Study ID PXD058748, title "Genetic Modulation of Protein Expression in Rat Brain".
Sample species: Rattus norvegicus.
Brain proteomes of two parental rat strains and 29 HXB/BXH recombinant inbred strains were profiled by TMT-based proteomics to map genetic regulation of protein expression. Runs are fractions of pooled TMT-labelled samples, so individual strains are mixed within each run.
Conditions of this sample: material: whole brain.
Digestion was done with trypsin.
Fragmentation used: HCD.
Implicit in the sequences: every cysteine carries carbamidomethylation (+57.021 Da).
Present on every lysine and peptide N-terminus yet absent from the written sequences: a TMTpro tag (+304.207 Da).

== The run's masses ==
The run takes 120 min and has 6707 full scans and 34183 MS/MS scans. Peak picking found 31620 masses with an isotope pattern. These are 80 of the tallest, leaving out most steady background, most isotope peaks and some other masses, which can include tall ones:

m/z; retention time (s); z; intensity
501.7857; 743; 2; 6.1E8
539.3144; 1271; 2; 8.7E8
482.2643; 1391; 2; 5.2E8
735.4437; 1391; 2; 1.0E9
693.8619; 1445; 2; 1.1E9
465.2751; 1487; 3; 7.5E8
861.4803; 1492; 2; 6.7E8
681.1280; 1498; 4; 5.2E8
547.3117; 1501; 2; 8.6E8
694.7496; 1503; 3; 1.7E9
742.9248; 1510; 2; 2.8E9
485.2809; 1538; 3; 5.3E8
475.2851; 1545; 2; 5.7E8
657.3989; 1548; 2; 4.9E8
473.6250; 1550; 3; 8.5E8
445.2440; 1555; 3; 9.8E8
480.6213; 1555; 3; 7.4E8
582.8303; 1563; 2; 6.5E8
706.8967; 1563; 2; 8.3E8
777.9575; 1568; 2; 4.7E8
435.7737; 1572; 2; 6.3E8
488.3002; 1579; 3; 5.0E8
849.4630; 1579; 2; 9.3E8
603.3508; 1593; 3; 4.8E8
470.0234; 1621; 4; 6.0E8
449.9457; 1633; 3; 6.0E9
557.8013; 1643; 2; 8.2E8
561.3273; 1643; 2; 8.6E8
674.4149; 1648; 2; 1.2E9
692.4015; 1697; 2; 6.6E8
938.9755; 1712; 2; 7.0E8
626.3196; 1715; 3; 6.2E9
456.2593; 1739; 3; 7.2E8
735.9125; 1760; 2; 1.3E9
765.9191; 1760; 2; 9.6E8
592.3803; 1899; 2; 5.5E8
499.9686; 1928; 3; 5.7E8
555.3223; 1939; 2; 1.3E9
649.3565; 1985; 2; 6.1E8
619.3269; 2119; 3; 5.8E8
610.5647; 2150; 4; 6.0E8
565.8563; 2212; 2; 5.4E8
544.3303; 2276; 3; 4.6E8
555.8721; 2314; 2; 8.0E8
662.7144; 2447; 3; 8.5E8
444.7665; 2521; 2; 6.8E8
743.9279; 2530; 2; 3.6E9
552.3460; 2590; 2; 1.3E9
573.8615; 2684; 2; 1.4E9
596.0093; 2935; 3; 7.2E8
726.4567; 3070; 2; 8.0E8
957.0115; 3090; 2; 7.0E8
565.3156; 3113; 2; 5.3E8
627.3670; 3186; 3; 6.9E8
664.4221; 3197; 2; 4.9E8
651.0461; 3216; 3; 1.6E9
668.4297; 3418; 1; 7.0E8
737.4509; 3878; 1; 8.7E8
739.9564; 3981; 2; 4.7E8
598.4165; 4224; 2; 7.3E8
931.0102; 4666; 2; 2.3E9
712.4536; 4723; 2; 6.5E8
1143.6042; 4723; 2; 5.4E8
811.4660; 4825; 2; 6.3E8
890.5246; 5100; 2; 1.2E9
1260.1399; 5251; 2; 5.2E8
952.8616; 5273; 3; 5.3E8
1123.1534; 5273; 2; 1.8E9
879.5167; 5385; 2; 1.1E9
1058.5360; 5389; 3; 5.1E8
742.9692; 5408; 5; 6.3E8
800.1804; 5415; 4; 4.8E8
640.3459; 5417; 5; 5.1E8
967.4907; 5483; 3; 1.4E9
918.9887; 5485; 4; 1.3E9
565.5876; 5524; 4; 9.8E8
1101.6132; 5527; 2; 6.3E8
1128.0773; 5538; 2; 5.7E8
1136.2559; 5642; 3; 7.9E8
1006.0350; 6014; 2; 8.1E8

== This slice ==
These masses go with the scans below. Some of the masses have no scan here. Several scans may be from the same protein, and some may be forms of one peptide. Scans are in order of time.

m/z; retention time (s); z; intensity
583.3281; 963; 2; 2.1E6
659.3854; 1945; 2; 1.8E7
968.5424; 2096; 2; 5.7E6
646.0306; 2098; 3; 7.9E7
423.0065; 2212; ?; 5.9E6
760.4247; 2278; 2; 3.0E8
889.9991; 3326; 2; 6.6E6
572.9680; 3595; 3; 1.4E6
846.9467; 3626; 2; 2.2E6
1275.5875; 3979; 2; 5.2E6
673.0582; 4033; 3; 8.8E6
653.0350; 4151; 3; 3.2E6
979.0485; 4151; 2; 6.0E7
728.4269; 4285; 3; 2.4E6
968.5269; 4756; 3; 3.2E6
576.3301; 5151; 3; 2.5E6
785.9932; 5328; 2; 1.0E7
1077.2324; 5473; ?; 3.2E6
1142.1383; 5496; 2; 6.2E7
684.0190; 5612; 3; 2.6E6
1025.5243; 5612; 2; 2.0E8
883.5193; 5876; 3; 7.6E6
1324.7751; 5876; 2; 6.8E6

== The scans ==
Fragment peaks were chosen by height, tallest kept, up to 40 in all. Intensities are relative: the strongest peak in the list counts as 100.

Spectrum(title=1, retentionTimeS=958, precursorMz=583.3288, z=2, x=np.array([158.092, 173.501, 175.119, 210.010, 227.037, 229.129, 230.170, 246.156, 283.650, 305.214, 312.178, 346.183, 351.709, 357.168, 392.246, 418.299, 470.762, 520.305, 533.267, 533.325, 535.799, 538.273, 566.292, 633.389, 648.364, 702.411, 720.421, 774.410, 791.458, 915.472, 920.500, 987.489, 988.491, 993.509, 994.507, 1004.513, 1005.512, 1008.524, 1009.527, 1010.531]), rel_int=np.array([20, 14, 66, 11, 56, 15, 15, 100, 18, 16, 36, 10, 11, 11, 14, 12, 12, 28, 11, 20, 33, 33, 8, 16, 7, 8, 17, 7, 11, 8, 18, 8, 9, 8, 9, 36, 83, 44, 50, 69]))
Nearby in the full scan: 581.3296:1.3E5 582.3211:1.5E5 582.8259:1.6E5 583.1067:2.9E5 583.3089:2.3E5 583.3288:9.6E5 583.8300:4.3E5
Shortlist:
#1 SQISAEAR [0.99]
Source protein: Coiled coil domain containing 88A (Ccdc88a, A0ABK0LW68)
Peak annotations: y1 at 175.119; y2 at 246.156; y5 at 533.267; y7 at 774.410; b1 at 392.246; b2 at 520.305; b3 at 633.389; b4 at 720.421; b5 at 791.458; b6 at 920.500; y1-NH3 at 158.092; y2-NH3 at 229.129; b4-H2O at 702.411; tag ion at 305.214

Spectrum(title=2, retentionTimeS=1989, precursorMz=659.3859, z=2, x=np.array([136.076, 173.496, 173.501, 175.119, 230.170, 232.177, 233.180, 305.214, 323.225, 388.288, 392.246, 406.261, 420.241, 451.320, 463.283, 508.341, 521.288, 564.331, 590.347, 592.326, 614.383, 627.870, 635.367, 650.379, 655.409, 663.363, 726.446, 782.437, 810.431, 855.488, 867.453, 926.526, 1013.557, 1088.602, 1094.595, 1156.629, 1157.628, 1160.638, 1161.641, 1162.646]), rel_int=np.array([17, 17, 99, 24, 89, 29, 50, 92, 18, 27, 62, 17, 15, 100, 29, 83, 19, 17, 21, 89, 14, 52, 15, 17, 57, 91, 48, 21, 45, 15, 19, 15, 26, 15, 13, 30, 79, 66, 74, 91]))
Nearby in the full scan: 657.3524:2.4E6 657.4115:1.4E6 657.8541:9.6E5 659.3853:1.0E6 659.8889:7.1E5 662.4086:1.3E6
Shortlist:
#1 SAEAFGK [0.99]
Source protein: Transcription intermediary factor 1-beta (Trim28, O08629)
Peak annotations: y1 at 451.320; y2 at 508.341; y3 at 655.409; y4 at 726.446; y5 at 855.488; y6 at 926.526; b1 at 392.246; b2 at 463.283; b3 at 592.326; b4 at 663.363; b5 at 810.431; b6 at 867.453; a3 at 564.331; a4 at 635.367; a5 at 782.437; precursor-H2O²⁺ at 650.379; tag ion at 305.214

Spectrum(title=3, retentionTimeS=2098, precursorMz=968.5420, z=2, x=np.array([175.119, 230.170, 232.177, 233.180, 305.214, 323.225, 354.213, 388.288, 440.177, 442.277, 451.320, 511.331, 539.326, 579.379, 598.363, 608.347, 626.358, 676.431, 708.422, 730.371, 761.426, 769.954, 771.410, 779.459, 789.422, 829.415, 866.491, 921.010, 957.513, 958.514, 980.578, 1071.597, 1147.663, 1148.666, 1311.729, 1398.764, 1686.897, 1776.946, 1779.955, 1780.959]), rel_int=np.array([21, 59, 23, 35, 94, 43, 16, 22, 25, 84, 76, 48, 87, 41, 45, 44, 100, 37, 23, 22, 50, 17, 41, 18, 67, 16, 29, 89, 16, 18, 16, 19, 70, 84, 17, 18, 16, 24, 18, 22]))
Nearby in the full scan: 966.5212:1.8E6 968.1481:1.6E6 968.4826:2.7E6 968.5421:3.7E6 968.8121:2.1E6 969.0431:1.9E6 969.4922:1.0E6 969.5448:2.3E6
Shortlist:
#1 PHSYPALSAEQK [0.99]
Source protein: Fructose-bisphosphate aldolase C (Aldoc, P09117)
Peak annotations: y1 at 451.320; y2 at 579.379; y3 at 708.422; y4 at 779.459; y5 at 866.491; y8 at 1147.663; b2 at 539.326; b3 at 626.358; b4 at 789.422; b6 at 957.513; b3-H2O at 608.347; b4-H2O at 771.410; a2 at 511.331; a3 at 598.363; a4 at 761.426; tag ion at 305.214; b6 M+1 at 958.514; y8 M+1 at 1148.666

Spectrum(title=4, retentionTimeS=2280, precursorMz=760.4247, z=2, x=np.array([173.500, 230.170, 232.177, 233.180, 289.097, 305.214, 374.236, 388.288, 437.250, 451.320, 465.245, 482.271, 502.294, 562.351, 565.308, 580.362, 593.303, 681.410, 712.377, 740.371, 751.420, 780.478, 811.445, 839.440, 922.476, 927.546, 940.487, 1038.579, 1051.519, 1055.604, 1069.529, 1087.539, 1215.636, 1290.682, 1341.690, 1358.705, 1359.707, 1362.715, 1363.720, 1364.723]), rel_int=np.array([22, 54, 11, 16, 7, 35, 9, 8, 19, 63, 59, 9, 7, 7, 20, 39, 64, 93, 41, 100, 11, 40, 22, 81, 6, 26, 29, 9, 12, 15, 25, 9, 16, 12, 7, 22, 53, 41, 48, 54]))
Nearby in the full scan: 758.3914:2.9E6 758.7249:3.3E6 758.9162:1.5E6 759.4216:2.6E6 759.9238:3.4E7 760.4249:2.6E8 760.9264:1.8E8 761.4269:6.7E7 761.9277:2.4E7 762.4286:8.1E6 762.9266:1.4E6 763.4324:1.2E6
Shortlist:
#1 CQFVTEK [0.99]
Source protein: Fructose-bisphosphate aldolase C (Aldoc, P09117)
Peak annotations: y1 at 451.320; y2 at 580.362; y3 at 681.410; y4 at 780.478; y5 at 927.546; y6 at 1055.604; b1 at 465.245; b2 at 593.303; b3 at 740.371; b4 at 839.440; b5 at 940.487; b6 at 1069.529; y2-H2O at 562.351; y6-NH3 at 1038.579; b5-H2O at 922.476; b6-H2O at 1051.519; a1 at 437.250; a2 at 565.308; a3 at 712.377; a4 at 811.445; precursor-H2O²⁺ at 751.420; tag ion at 305.214

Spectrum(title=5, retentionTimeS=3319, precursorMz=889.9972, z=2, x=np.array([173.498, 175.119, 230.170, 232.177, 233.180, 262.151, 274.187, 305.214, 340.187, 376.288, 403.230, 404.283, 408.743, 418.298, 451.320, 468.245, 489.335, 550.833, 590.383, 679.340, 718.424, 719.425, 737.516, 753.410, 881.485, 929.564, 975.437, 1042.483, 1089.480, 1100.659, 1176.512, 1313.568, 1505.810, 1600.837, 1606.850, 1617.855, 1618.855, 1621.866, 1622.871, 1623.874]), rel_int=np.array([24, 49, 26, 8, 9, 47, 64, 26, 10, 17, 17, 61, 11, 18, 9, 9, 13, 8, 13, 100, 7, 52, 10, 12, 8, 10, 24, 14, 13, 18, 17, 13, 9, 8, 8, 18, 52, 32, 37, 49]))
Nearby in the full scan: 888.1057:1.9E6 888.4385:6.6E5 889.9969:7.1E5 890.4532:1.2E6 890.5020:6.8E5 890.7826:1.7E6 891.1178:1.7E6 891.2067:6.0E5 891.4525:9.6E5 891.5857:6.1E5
Shortlist:
#1 KFTDFEEVR [0.99]
Source protein: Dynamin-1 (Dnm1, P21575)
Peak annotations: y1 at 175.119; y2 at 274.187; y3 at 403.230; y5 at 679.340; y8 at 1042.483; b1 at 737.516; b4 at 1100.659; b4²⁺ at 550.833; b7 at 1505.810; b7²⁺ at 753.410; precursor-NH3²⁺ at 881.485; tag ion at 305.214
Further peaks fit a co-eluting peptide: LATEPLEQAVHSNPSGEEVDSR/3 at m/z 890.45, with y2 at 262.151; b2 at 489.335; b3 at 590.383; b4 at 719.425; b6 at 929.564; y9 at 975.437; y10 at 1089.480; y11 at 1176.512; y12 at 1313.568

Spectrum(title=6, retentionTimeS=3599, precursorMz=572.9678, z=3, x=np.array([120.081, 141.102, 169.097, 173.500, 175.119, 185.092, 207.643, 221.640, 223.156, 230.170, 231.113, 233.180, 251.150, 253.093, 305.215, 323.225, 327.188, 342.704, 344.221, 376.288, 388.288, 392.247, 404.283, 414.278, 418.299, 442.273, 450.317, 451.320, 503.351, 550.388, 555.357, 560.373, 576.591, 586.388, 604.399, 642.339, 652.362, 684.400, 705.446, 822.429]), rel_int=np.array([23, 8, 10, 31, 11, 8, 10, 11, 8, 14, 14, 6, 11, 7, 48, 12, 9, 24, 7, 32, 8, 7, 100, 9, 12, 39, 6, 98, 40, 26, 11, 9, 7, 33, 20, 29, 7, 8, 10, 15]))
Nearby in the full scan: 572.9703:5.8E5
Shortlist:
#1 HIEFPM[Oxidation]PCPLR [0.95]
Source protein: Mitogen-activated protein kinase kinase kinase kinase 3 (Map4k3, Q924I2)
Peak annotations: y1 at 175.119; y5 at 642.339; b1 at 442.273; b1²⁺ at 221.640; b2 at 555.357; b3 at 684.400; b3²⁺ at 342.704; y7-CH4SO at 822.429; a1 at 414.278; imm. F at 120.081; tag ion at 305.215

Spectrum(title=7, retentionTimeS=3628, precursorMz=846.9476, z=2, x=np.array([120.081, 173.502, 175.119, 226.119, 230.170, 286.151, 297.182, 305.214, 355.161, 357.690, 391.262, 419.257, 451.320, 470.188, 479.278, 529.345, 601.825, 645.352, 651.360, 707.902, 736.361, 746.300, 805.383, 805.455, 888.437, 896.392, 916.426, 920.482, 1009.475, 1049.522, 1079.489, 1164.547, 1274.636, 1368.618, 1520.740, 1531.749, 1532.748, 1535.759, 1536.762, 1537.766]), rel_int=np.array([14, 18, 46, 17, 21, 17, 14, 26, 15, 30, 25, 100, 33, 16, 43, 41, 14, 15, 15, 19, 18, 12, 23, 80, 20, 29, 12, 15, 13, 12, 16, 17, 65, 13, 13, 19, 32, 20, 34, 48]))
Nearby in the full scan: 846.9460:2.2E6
Shortlist:
#1 NPQEDFELIQR [0.99]
Source protein: Mitogen-activated protein kinase kinase kinase kinase 3 (Map4k3, Q924I2)
Peak annotations: y1 at 175.119; y4 at 529.345; y6 at 805.455; y7 at 920.482; y8 at 1049.522; y10 at 1274.636; b1 at 419.257; b5 at 888.437; b7 at 1164.547; y2-NH3 at 286.151; a1 at 391.262; PQ internal at 226.119; PQE internal at 355.161; PQED internal at 470.188; PQEDFE internal at 746.300; imm. F at 120.081; tag ion at 305.214

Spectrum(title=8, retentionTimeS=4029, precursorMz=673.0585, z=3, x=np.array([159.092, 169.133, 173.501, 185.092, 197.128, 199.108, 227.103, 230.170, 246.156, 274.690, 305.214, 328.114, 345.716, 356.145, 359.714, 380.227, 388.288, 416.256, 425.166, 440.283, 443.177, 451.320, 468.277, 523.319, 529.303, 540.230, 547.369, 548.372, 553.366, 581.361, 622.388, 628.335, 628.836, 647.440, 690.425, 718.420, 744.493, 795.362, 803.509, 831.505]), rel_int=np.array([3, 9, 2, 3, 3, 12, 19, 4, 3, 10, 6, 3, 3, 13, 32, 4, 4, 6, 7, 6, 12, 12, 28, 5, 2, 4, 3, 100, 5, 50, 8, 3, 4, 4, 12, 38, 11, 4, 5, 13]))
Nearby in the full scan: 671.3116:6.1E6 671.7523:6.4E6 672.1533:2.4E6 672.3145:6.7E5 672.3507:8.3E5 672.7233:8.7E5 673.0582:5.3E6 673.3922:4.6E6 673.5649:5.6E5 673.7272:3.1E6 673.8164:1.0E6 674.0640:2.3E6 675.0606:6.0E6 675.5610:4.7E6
Shortlist:
#1 YIHLPEESPVPK [0.99]
Source protein: Isoform L of Band 4.1-like protein 1 (Epb41l1, Q9WTP0-2) (or a close relative)
Peak annotations: y1 at 451.320; y2 at 548.372; y2²⁺ at 274.690; y3 at 647.440; y4 at 744.493; b1 at 468.277; b2 at 581.361; b3 at 718.420; b3²⁺ at 359.714; b4 at 831.505; b4²⁺ at 416.256; b6²⁺ at 529.303; b8-H2O²⁺ at 628.335; a1 at 440.283; a2 at 553.366; a3 at 690.425; a4 at 803.509; PV-CO internal at 169.133; SP internal at 185.092; PV internal at 197.128; PE-CO internal at 199.108; PE internal at 227.103; PEE internal at 356.145; PEES internal at 443.177; PEESP internal at 540.230; tag ion at 305.214; b8-H2O²⁺ M+1 at 628.836

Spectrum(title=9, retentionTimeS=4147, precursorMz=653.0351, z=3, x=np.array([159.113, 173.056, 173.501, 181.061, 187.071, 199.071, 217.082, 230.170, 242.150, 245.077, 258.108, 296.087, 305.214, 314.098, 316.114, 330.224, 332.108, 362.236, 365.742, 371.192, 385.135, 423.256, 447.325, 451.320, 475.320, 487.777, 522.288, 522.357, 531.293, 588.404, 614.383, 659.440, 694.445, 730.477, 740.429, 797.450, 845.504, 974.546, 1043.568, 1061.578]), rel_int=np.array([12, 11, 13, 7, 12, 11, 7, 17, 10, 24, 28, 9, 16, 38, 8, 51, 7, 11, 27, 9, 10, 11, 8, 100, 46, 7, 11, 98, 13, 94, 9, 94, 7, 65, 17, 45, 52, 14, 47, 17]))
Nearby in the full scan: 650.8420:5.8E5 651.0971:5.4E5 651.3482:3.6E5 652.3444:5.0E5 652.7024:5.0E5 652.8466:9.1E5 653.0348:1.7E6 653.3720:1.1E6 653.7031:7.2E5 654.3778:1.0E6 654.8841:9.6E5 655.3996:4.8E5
Shortlist:
#1 GILAADESVGSMAK [0.99]
Source protein: Fructose-bisphosphate aldolase C (Aldoc, P09117)
Peak annotations: y1 at 451.320; y2 at 522.357; y4 at 740.429; y5 at 797.450; b1 at 362.236; b2 at 475.320; b3 at 588.404; b4 at 659.440; b5 at 730.477; b6 at 845.504; b7 at 974.546; b8 at 1061.578; b8-H2O at 1043.568; a2 at 447.325; AD internal at 187.071; ES-H2O internal at 199.071; ES internal at 217.082; DE internal at 245.077; AAD internal at 258.108; DES-H2O internal at 314.098; ADE internal at 316.114; DES internal at 332.108; LAAD internal at 371.192; tag ion at 305.214

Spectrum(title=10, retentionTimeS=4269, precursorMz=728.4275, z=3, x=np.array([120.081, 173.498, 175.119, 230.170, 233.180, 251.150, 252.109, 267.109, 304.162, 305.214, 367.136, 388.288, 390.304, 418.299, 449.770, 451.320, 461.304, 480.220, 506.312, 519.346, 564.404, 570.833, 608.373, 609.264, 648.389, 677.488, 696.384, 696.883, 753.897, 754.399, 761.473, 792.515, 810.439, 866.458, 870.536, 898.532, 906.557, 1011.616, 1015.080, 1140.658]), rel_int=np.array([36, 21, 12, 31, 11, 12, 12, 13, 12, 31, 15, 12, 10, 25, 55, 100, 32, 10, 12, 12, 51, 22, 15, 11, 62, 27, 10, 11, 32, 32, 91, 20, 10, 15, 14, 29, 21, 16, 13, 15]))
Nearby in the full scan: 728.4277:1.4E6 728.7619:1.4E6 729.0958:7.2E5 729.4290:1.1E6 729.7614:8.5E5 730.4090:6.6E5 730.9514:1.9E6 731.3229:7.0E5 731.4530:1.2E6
Shortlist:
#1 LTELHLEHNDLIK [0.99]
Source protein: Leucine-rich repeat transmembrane neuronal protein 1 (Lrrtm1, D4A6D8)
Peak annotations: y1 at 451.320; y2 at 564.404; y3 at 677.488; y4 at 792.515; y5 at 906.557; b1 at 418.299; b2 at 519.346; b3 at 648.389; b4 at 761.473; b5 at 898.532; b5²⁺ at 449.770; b6 at 1011.616; b6²⁺ at 506.312; b7 at 1140.658; b7²⁺ at 570.833; b9²⁺ at 696.384; b10²⁺ at 753.897; b11²⁺ at 810.439; a1 at 390.304; a5 at 870.536; LH internal at 251.150; HN internal at 252.109; EH internal at 267.109; HND internal at 367.136; HNDL internal at 480.220; tag ion at 305.214; b9²⁺ M+1 at 696.883; b10²⁺ M+1 at 754.399

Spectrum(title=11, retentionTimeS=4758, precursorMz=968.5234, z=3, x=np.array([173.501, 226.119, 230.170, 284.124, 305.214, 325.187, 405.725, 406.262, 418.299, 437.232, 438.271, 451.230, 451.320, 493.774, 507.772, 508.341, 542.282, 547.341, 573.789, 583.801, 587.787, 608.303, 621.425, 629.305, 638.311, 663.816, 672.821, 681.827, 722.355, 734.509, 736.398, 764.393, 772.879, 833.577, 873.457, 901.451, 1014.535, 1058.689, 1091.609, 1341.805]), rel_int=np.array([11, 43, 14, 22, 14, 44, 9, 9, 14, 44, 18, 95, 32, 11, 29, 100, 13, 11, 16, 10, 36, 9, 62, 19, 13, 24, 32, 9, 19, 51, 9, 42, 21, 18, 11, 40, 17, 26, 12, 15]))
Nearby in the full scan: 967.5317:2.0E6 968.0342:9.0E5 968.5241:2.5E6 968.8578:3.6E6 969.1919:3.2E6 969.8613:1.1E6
Shortlist:
#1 IEGCHICTSVTPGEPQVLLGK [0.99]
Source protein: Kinesin-like protein KIF21B (Kif21b, F1M5N7)
Peak annotations: y1 at 451.320; y2 at 508.341; y3 at 621.425; y4 at 734.509; y5 at 833.577; y7 at 1058.689; y10 at 1341.805; b1 at 418.299; b2 at 547.341; b4 at 764.393; b5 at 901.451; b5²⁺ at 451.230; b6 at 1014.535; b6²⁺ at 507.772; b7²⁺ at 587.787; b8²⁺ at 638.311; b9²⁺ at 681.827; b8-H2O²⁺ at 629.305; b9-H2O²⁺ at 672.821; b10-H2O²⁺ at 722.355; b11-H2O²⁺ at 772.879; a4 at 736.398; a5 at 873.457; PQ internal at 226.119; PGE internal at 284.124; PQV internal at 325.187; PQVL internal at 438.271; PGEPQV internal at 608.303; tag ion at 305.214

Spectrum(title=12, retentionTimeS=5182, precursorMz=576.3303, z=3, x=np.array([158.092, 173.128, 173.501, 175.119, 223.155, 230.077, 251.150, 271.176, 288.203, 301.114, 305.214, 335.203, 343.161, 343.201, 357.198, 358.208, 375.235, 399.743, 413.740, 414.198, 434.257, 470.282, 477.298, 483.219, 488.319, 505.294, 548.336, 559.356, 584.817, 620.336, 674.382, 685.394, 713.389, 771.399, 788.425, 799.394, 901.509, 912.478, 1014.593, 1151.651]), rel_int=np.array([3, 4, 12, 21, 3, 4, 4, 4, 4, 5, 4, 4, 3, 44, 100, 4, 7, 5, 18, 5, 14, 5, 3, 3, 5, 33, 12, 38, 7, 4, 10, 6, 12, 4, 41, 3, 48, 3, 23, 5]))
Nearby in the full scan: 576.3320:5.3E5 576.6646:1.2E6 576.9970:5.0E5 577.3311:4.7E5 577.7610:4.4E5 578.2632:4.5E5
Shortlist:
#1 EAAHLLNDALSIR [0.99]
Source protein: Kinesin light chain 4 (Klc4, Q5PQM2)
Peak annotations: y1 at 175.119; y2 at 288.203; y3 at 375.235; y4 at 488.319; y5 at 559.356; y6 at 674.382; y7 at 788.425; y8 at 901.509; y9 at 1014.593; y10 at 1151.651; b1 at 434.257; b2 at 505.294; b4 at 713.389; b4²⁺ at 357.198; b5²⁺ at 413.740; b6²⁺ at 470.282; b8²⁺ at 584.817; b9²⁺ at 620.336; y1-NH3 at 158.092; y2-NH3 at 271.176; y3-NH3 at 358.208; y7-NH3 at 771.399; a2 at 477.298; a3 at 548.336; a4 at 685.394; HL-CO internal at 223.155; ND internal at 230.077; HL internal at 251.150; NDA internal at 301.114; LND internal at 343.161; LNDA internal at 414.198; tag ion at 305.214

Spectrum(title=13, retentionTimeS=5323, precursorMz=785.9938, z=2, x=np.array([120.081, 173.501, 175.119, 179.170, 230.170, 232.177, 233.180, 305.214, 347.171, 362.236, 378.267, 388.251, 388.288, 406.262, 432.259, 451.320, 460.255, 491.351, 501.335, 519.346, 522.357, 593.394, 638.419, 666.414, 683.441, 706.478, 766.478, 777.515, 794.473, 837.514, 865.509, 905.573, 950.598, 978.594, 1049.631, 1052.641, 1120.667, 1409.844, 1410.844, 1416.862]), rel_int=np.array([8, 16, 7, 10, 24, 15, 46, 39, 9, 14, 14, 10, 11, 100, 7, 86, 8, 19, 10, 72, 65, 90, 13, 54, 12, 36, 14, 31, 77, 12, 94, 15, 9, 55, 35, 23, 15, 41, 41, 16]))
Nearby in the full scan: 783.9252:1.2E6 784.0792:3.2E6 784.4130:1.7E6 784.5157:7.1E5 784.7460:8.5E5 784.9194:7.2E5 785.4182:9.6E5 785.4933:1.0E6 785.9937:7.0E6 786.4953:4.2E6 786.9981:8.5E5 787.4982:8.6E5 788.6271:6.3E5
Shortlist:
#1 TIFQAIAAK [0.99]
Source protein: 6-phosphogluconate dehydrogenase, decarboxylating (Pgd, P85968)
Peak annotations: y1 at 451.320; y2 at 522.357; y3 at 593.394; y4 at 706.478; y5 at 777.515; y6 at 905.573; y7 at 1052.641; b1 at 406.262; b2 at 519.346; b3 at 666.414; b4 at 794.473; b5 at 865.509; b6 at 978.594; b7 at 1049.631; b8 at 1120.667; b2-H2O at 501.335; a1 at 378.267; a2 at 491.351; a3 at 638.419; a4 at 766.478; a5 at 837.514; a6 at 950.598; FQA internal at 347.171; IFQA internal at 460.255; imm. F at 120.081; tag ion at 305.214

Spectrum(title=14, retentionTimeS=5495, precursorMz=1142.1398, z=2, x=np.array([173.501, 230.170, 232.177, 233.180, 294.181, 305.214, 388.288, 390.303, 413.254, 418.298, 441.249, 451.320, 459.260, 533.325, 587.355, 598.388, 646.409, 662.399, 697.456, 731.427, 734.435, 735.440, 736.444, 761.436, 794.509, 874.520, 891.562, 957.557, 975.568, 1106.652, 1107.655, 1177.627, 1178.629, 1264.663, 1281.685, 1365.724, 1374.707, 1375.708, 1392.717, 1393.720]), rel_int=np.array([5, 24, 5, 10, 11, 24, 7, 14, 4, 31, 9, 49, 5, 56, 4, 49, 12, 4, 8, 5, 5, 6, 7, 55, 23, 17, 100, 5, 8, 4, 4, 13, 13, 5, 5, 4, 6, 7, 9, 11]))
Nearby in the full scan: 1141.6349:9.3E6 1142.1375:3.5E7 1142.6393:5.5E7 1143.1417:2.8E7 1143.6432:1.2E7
Shortlist:
#1 LDLDLTSDSQPPVFK [0.99]
Source protein: Transcription intermediary factor 1-beta (Trim28, O08629)
Peak annotations: y1 at 451.320; y2 at 598.388; y3 at 697.456; y4 at 794.509; y5 at 891.562; y7 at 1106.652; b1 at 418.298; b2 at 533.325; b3 at 646.409; b4 at 761.436; b5 at 874.520; b6 at 975.568; b8 at 1177.627; b9 at 1264.663; b10 at 1392.717; b6-H2O at 957.557; b10-H2O at 1374.707; a1 at 390.303; PPV internal at 294.181; PPVF internal at 441.249; tag ion at 305.214; y7 M+1 at 1107.655; b8 M+1 at 1178.629; b10-H2O M+1 at 1375.708; b10 M+1 at 1393.720

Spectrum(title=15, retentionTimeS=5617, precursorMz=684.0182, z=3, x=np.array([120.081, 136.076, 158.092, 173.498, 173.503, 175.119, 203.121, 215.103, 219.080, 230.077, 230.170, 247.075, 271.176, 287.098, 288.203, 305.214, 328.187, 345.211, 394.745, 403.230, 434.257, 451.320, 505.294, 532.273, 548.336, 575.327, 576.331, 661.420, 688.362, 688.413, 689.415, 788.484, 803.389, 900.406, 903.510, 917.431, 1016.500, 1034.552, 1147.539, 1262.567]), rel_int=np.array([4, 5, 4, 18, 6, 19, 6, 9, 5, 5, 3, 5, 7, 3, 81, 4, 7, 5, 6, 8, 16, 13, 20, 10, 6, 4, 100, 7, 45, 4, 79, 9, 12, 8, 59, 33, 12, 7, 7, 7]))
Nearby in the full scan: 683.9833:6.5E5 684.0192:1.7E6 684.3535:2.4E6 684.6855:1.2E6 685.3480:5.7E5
Shortlist:
#1 EAALVDMVNDGVEDLR [0.99]
Source protein: Glutathione S-transferase P (Gstp1, P04906)
Peak annotations: y1 at 175.119; y2 at 288.203; y3 at 403.230; y4 at 532.273; y6 at 688.362; y7 at 803.389; y8 at 917.431; y9 at 1016.500; y10 at 1147.539; y11 at 1262.567; b1 at 434.257; b2 at 505.294; b3 at 576.331; b4 at 689.415; b5 at 788.484; b6 at 903.510; b7 at 1034.552; y1-NH3 at 158.092; y2-NH3 at 271.176; y8-NH3 at 900.406; a3 at 548.336; a4 at 661.420; VD internal at 215.103; DM-CO internal at 219.080; ND internal at 230.077; DM internal at 247.075; NDG internal at 287.098; LVD internal at 328.187; tag ion at 305.214

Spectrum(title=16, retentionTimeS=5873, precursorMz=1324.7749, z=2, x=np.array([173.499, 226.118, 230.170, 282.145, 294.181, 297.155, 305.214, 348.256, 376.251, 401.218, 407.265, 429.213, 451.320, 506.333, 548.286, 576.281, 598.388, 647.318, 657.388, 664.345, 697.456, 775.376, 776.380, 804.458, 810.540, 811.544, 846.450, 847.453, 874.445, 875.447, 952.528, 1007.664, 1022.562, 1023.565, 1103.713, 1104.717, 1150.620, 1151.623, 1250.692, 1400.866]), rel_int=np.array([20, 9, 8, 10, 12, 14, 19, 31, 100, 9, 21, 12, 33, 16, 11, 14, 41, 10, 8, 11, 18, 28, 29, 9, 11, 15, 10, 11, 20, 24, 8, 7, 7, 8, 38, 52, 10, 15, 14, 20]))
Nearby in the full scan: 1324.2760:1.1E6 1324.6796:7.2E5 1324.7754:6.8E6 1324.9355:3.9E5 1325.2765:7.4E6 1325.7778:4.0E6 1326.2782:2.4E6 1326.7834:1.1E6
Shortlist:
#1 APPSFFAQVPQAPPVLVFK [0.99]
Source protein: Aspartate aminotransferase, cytoplasmic (Got1, P13221)
Peak annotations: y1 at 451.320; y2 at 598.388; y3 at 697.456; y4 at 810.540; y7 at 1103.713; b1 at 376.251; b4 at 657.388; b5 at 804.458; b7 at 1022.562; b8 at 1150.620; a1 at 348.256; PQ internal at 226.118; PPS internal at 282.145; PPV internal at 294.181; PQA internal at 297.155; PPVL internal at 407.265; PPSF internal at 429.213; PPVLV internal at 506.333; PPSFF internal at 576.281; PPSFFA internal at 647.318; tag ion at 305.214; b7 M+1 at 1023.565; y7 M+1 at 1104.717

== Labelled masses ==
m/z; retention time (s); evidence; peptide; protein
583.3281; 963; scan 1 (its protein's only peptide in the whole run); SQISAEAR; Ccdc88a (rests on one peptide)
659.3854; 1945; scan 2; SAEAFGK; Trim28
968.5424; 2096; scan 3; PHSYPALSAEQK; Aldoc
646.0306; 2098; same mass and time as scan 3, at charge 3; PHSYPALSAEQK; Aldoc
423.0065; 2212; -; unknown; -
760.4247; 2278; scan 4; CQFVTEK; Aldoc
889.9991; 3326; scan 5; KFTDFEEVR; Dnm1
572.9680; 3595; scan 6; HIEFPM[Oxidation]PCPLR; Map4k3
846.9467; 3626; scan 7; NPQEDFELIQR; Map4k3
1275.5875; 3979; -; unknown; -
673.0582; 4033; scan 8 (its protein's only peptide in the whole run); YIHLPEESPVPK; Epb41l1 (or a close relative) (rests on one peptide)
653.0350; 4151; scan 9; GILAADESVGSMAK; Aldoc
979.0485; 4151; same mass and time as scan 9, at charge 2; GILAADESVGSMAK; Aldoc
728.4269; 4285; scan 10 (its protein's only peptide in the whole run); LTELHLEHNDLIK; Lrrtm1 (rests on one peptide)
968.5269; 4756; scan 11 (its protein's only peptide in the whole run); IEGCHICTSVTPGEPQVLLGK; Kif21b (rests on one peptide)
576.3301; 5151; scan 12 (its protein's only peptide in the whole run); EAAHLLNDALSIR; Klc4 (rests on one peptide)
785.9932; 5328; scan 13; TIFQAIAAK; Pgd
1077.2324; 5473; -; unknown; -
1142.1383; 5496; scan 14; LDLDLTSDSQPPVFK; Trim28
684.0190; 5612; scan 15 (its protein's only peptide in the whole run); EAALVDMVNDGVEDLR; Gstp1 (rests on one peptide)
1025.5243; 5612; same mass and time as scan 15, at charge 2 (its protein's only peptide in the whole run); EAALVDMVNDGVEDLR; Gstp1 (rests on one peptide)
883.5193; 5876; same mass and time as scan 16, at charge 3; APPSFFAQVPQAPPVLVFK; Got1
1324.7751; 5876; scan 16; APPSFFAQVPQAPPVLVFK; Got1

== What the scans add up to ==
- Scans 2 and 14: 2 peptides of Transcription intermediary factor 1-beta (Trim28, O08629). These scans cover residues 403-409 and 494-508 of its 835 residues.
- Scans 3, 4 and 9: 3 peptides of Fructose-bisphosphate aldolase C (Aldoc, P09117). These scans cover residues 2-13, 29-42 and 202-208 of its 363 residues.
- Scans 6 and 7: 2 peptides of Mitogen-activated protein kinase kinase kinase kinase 3 (Map4k3, Q924I2). These scans cover residues 11-21 and 692-702 of its 873 residues.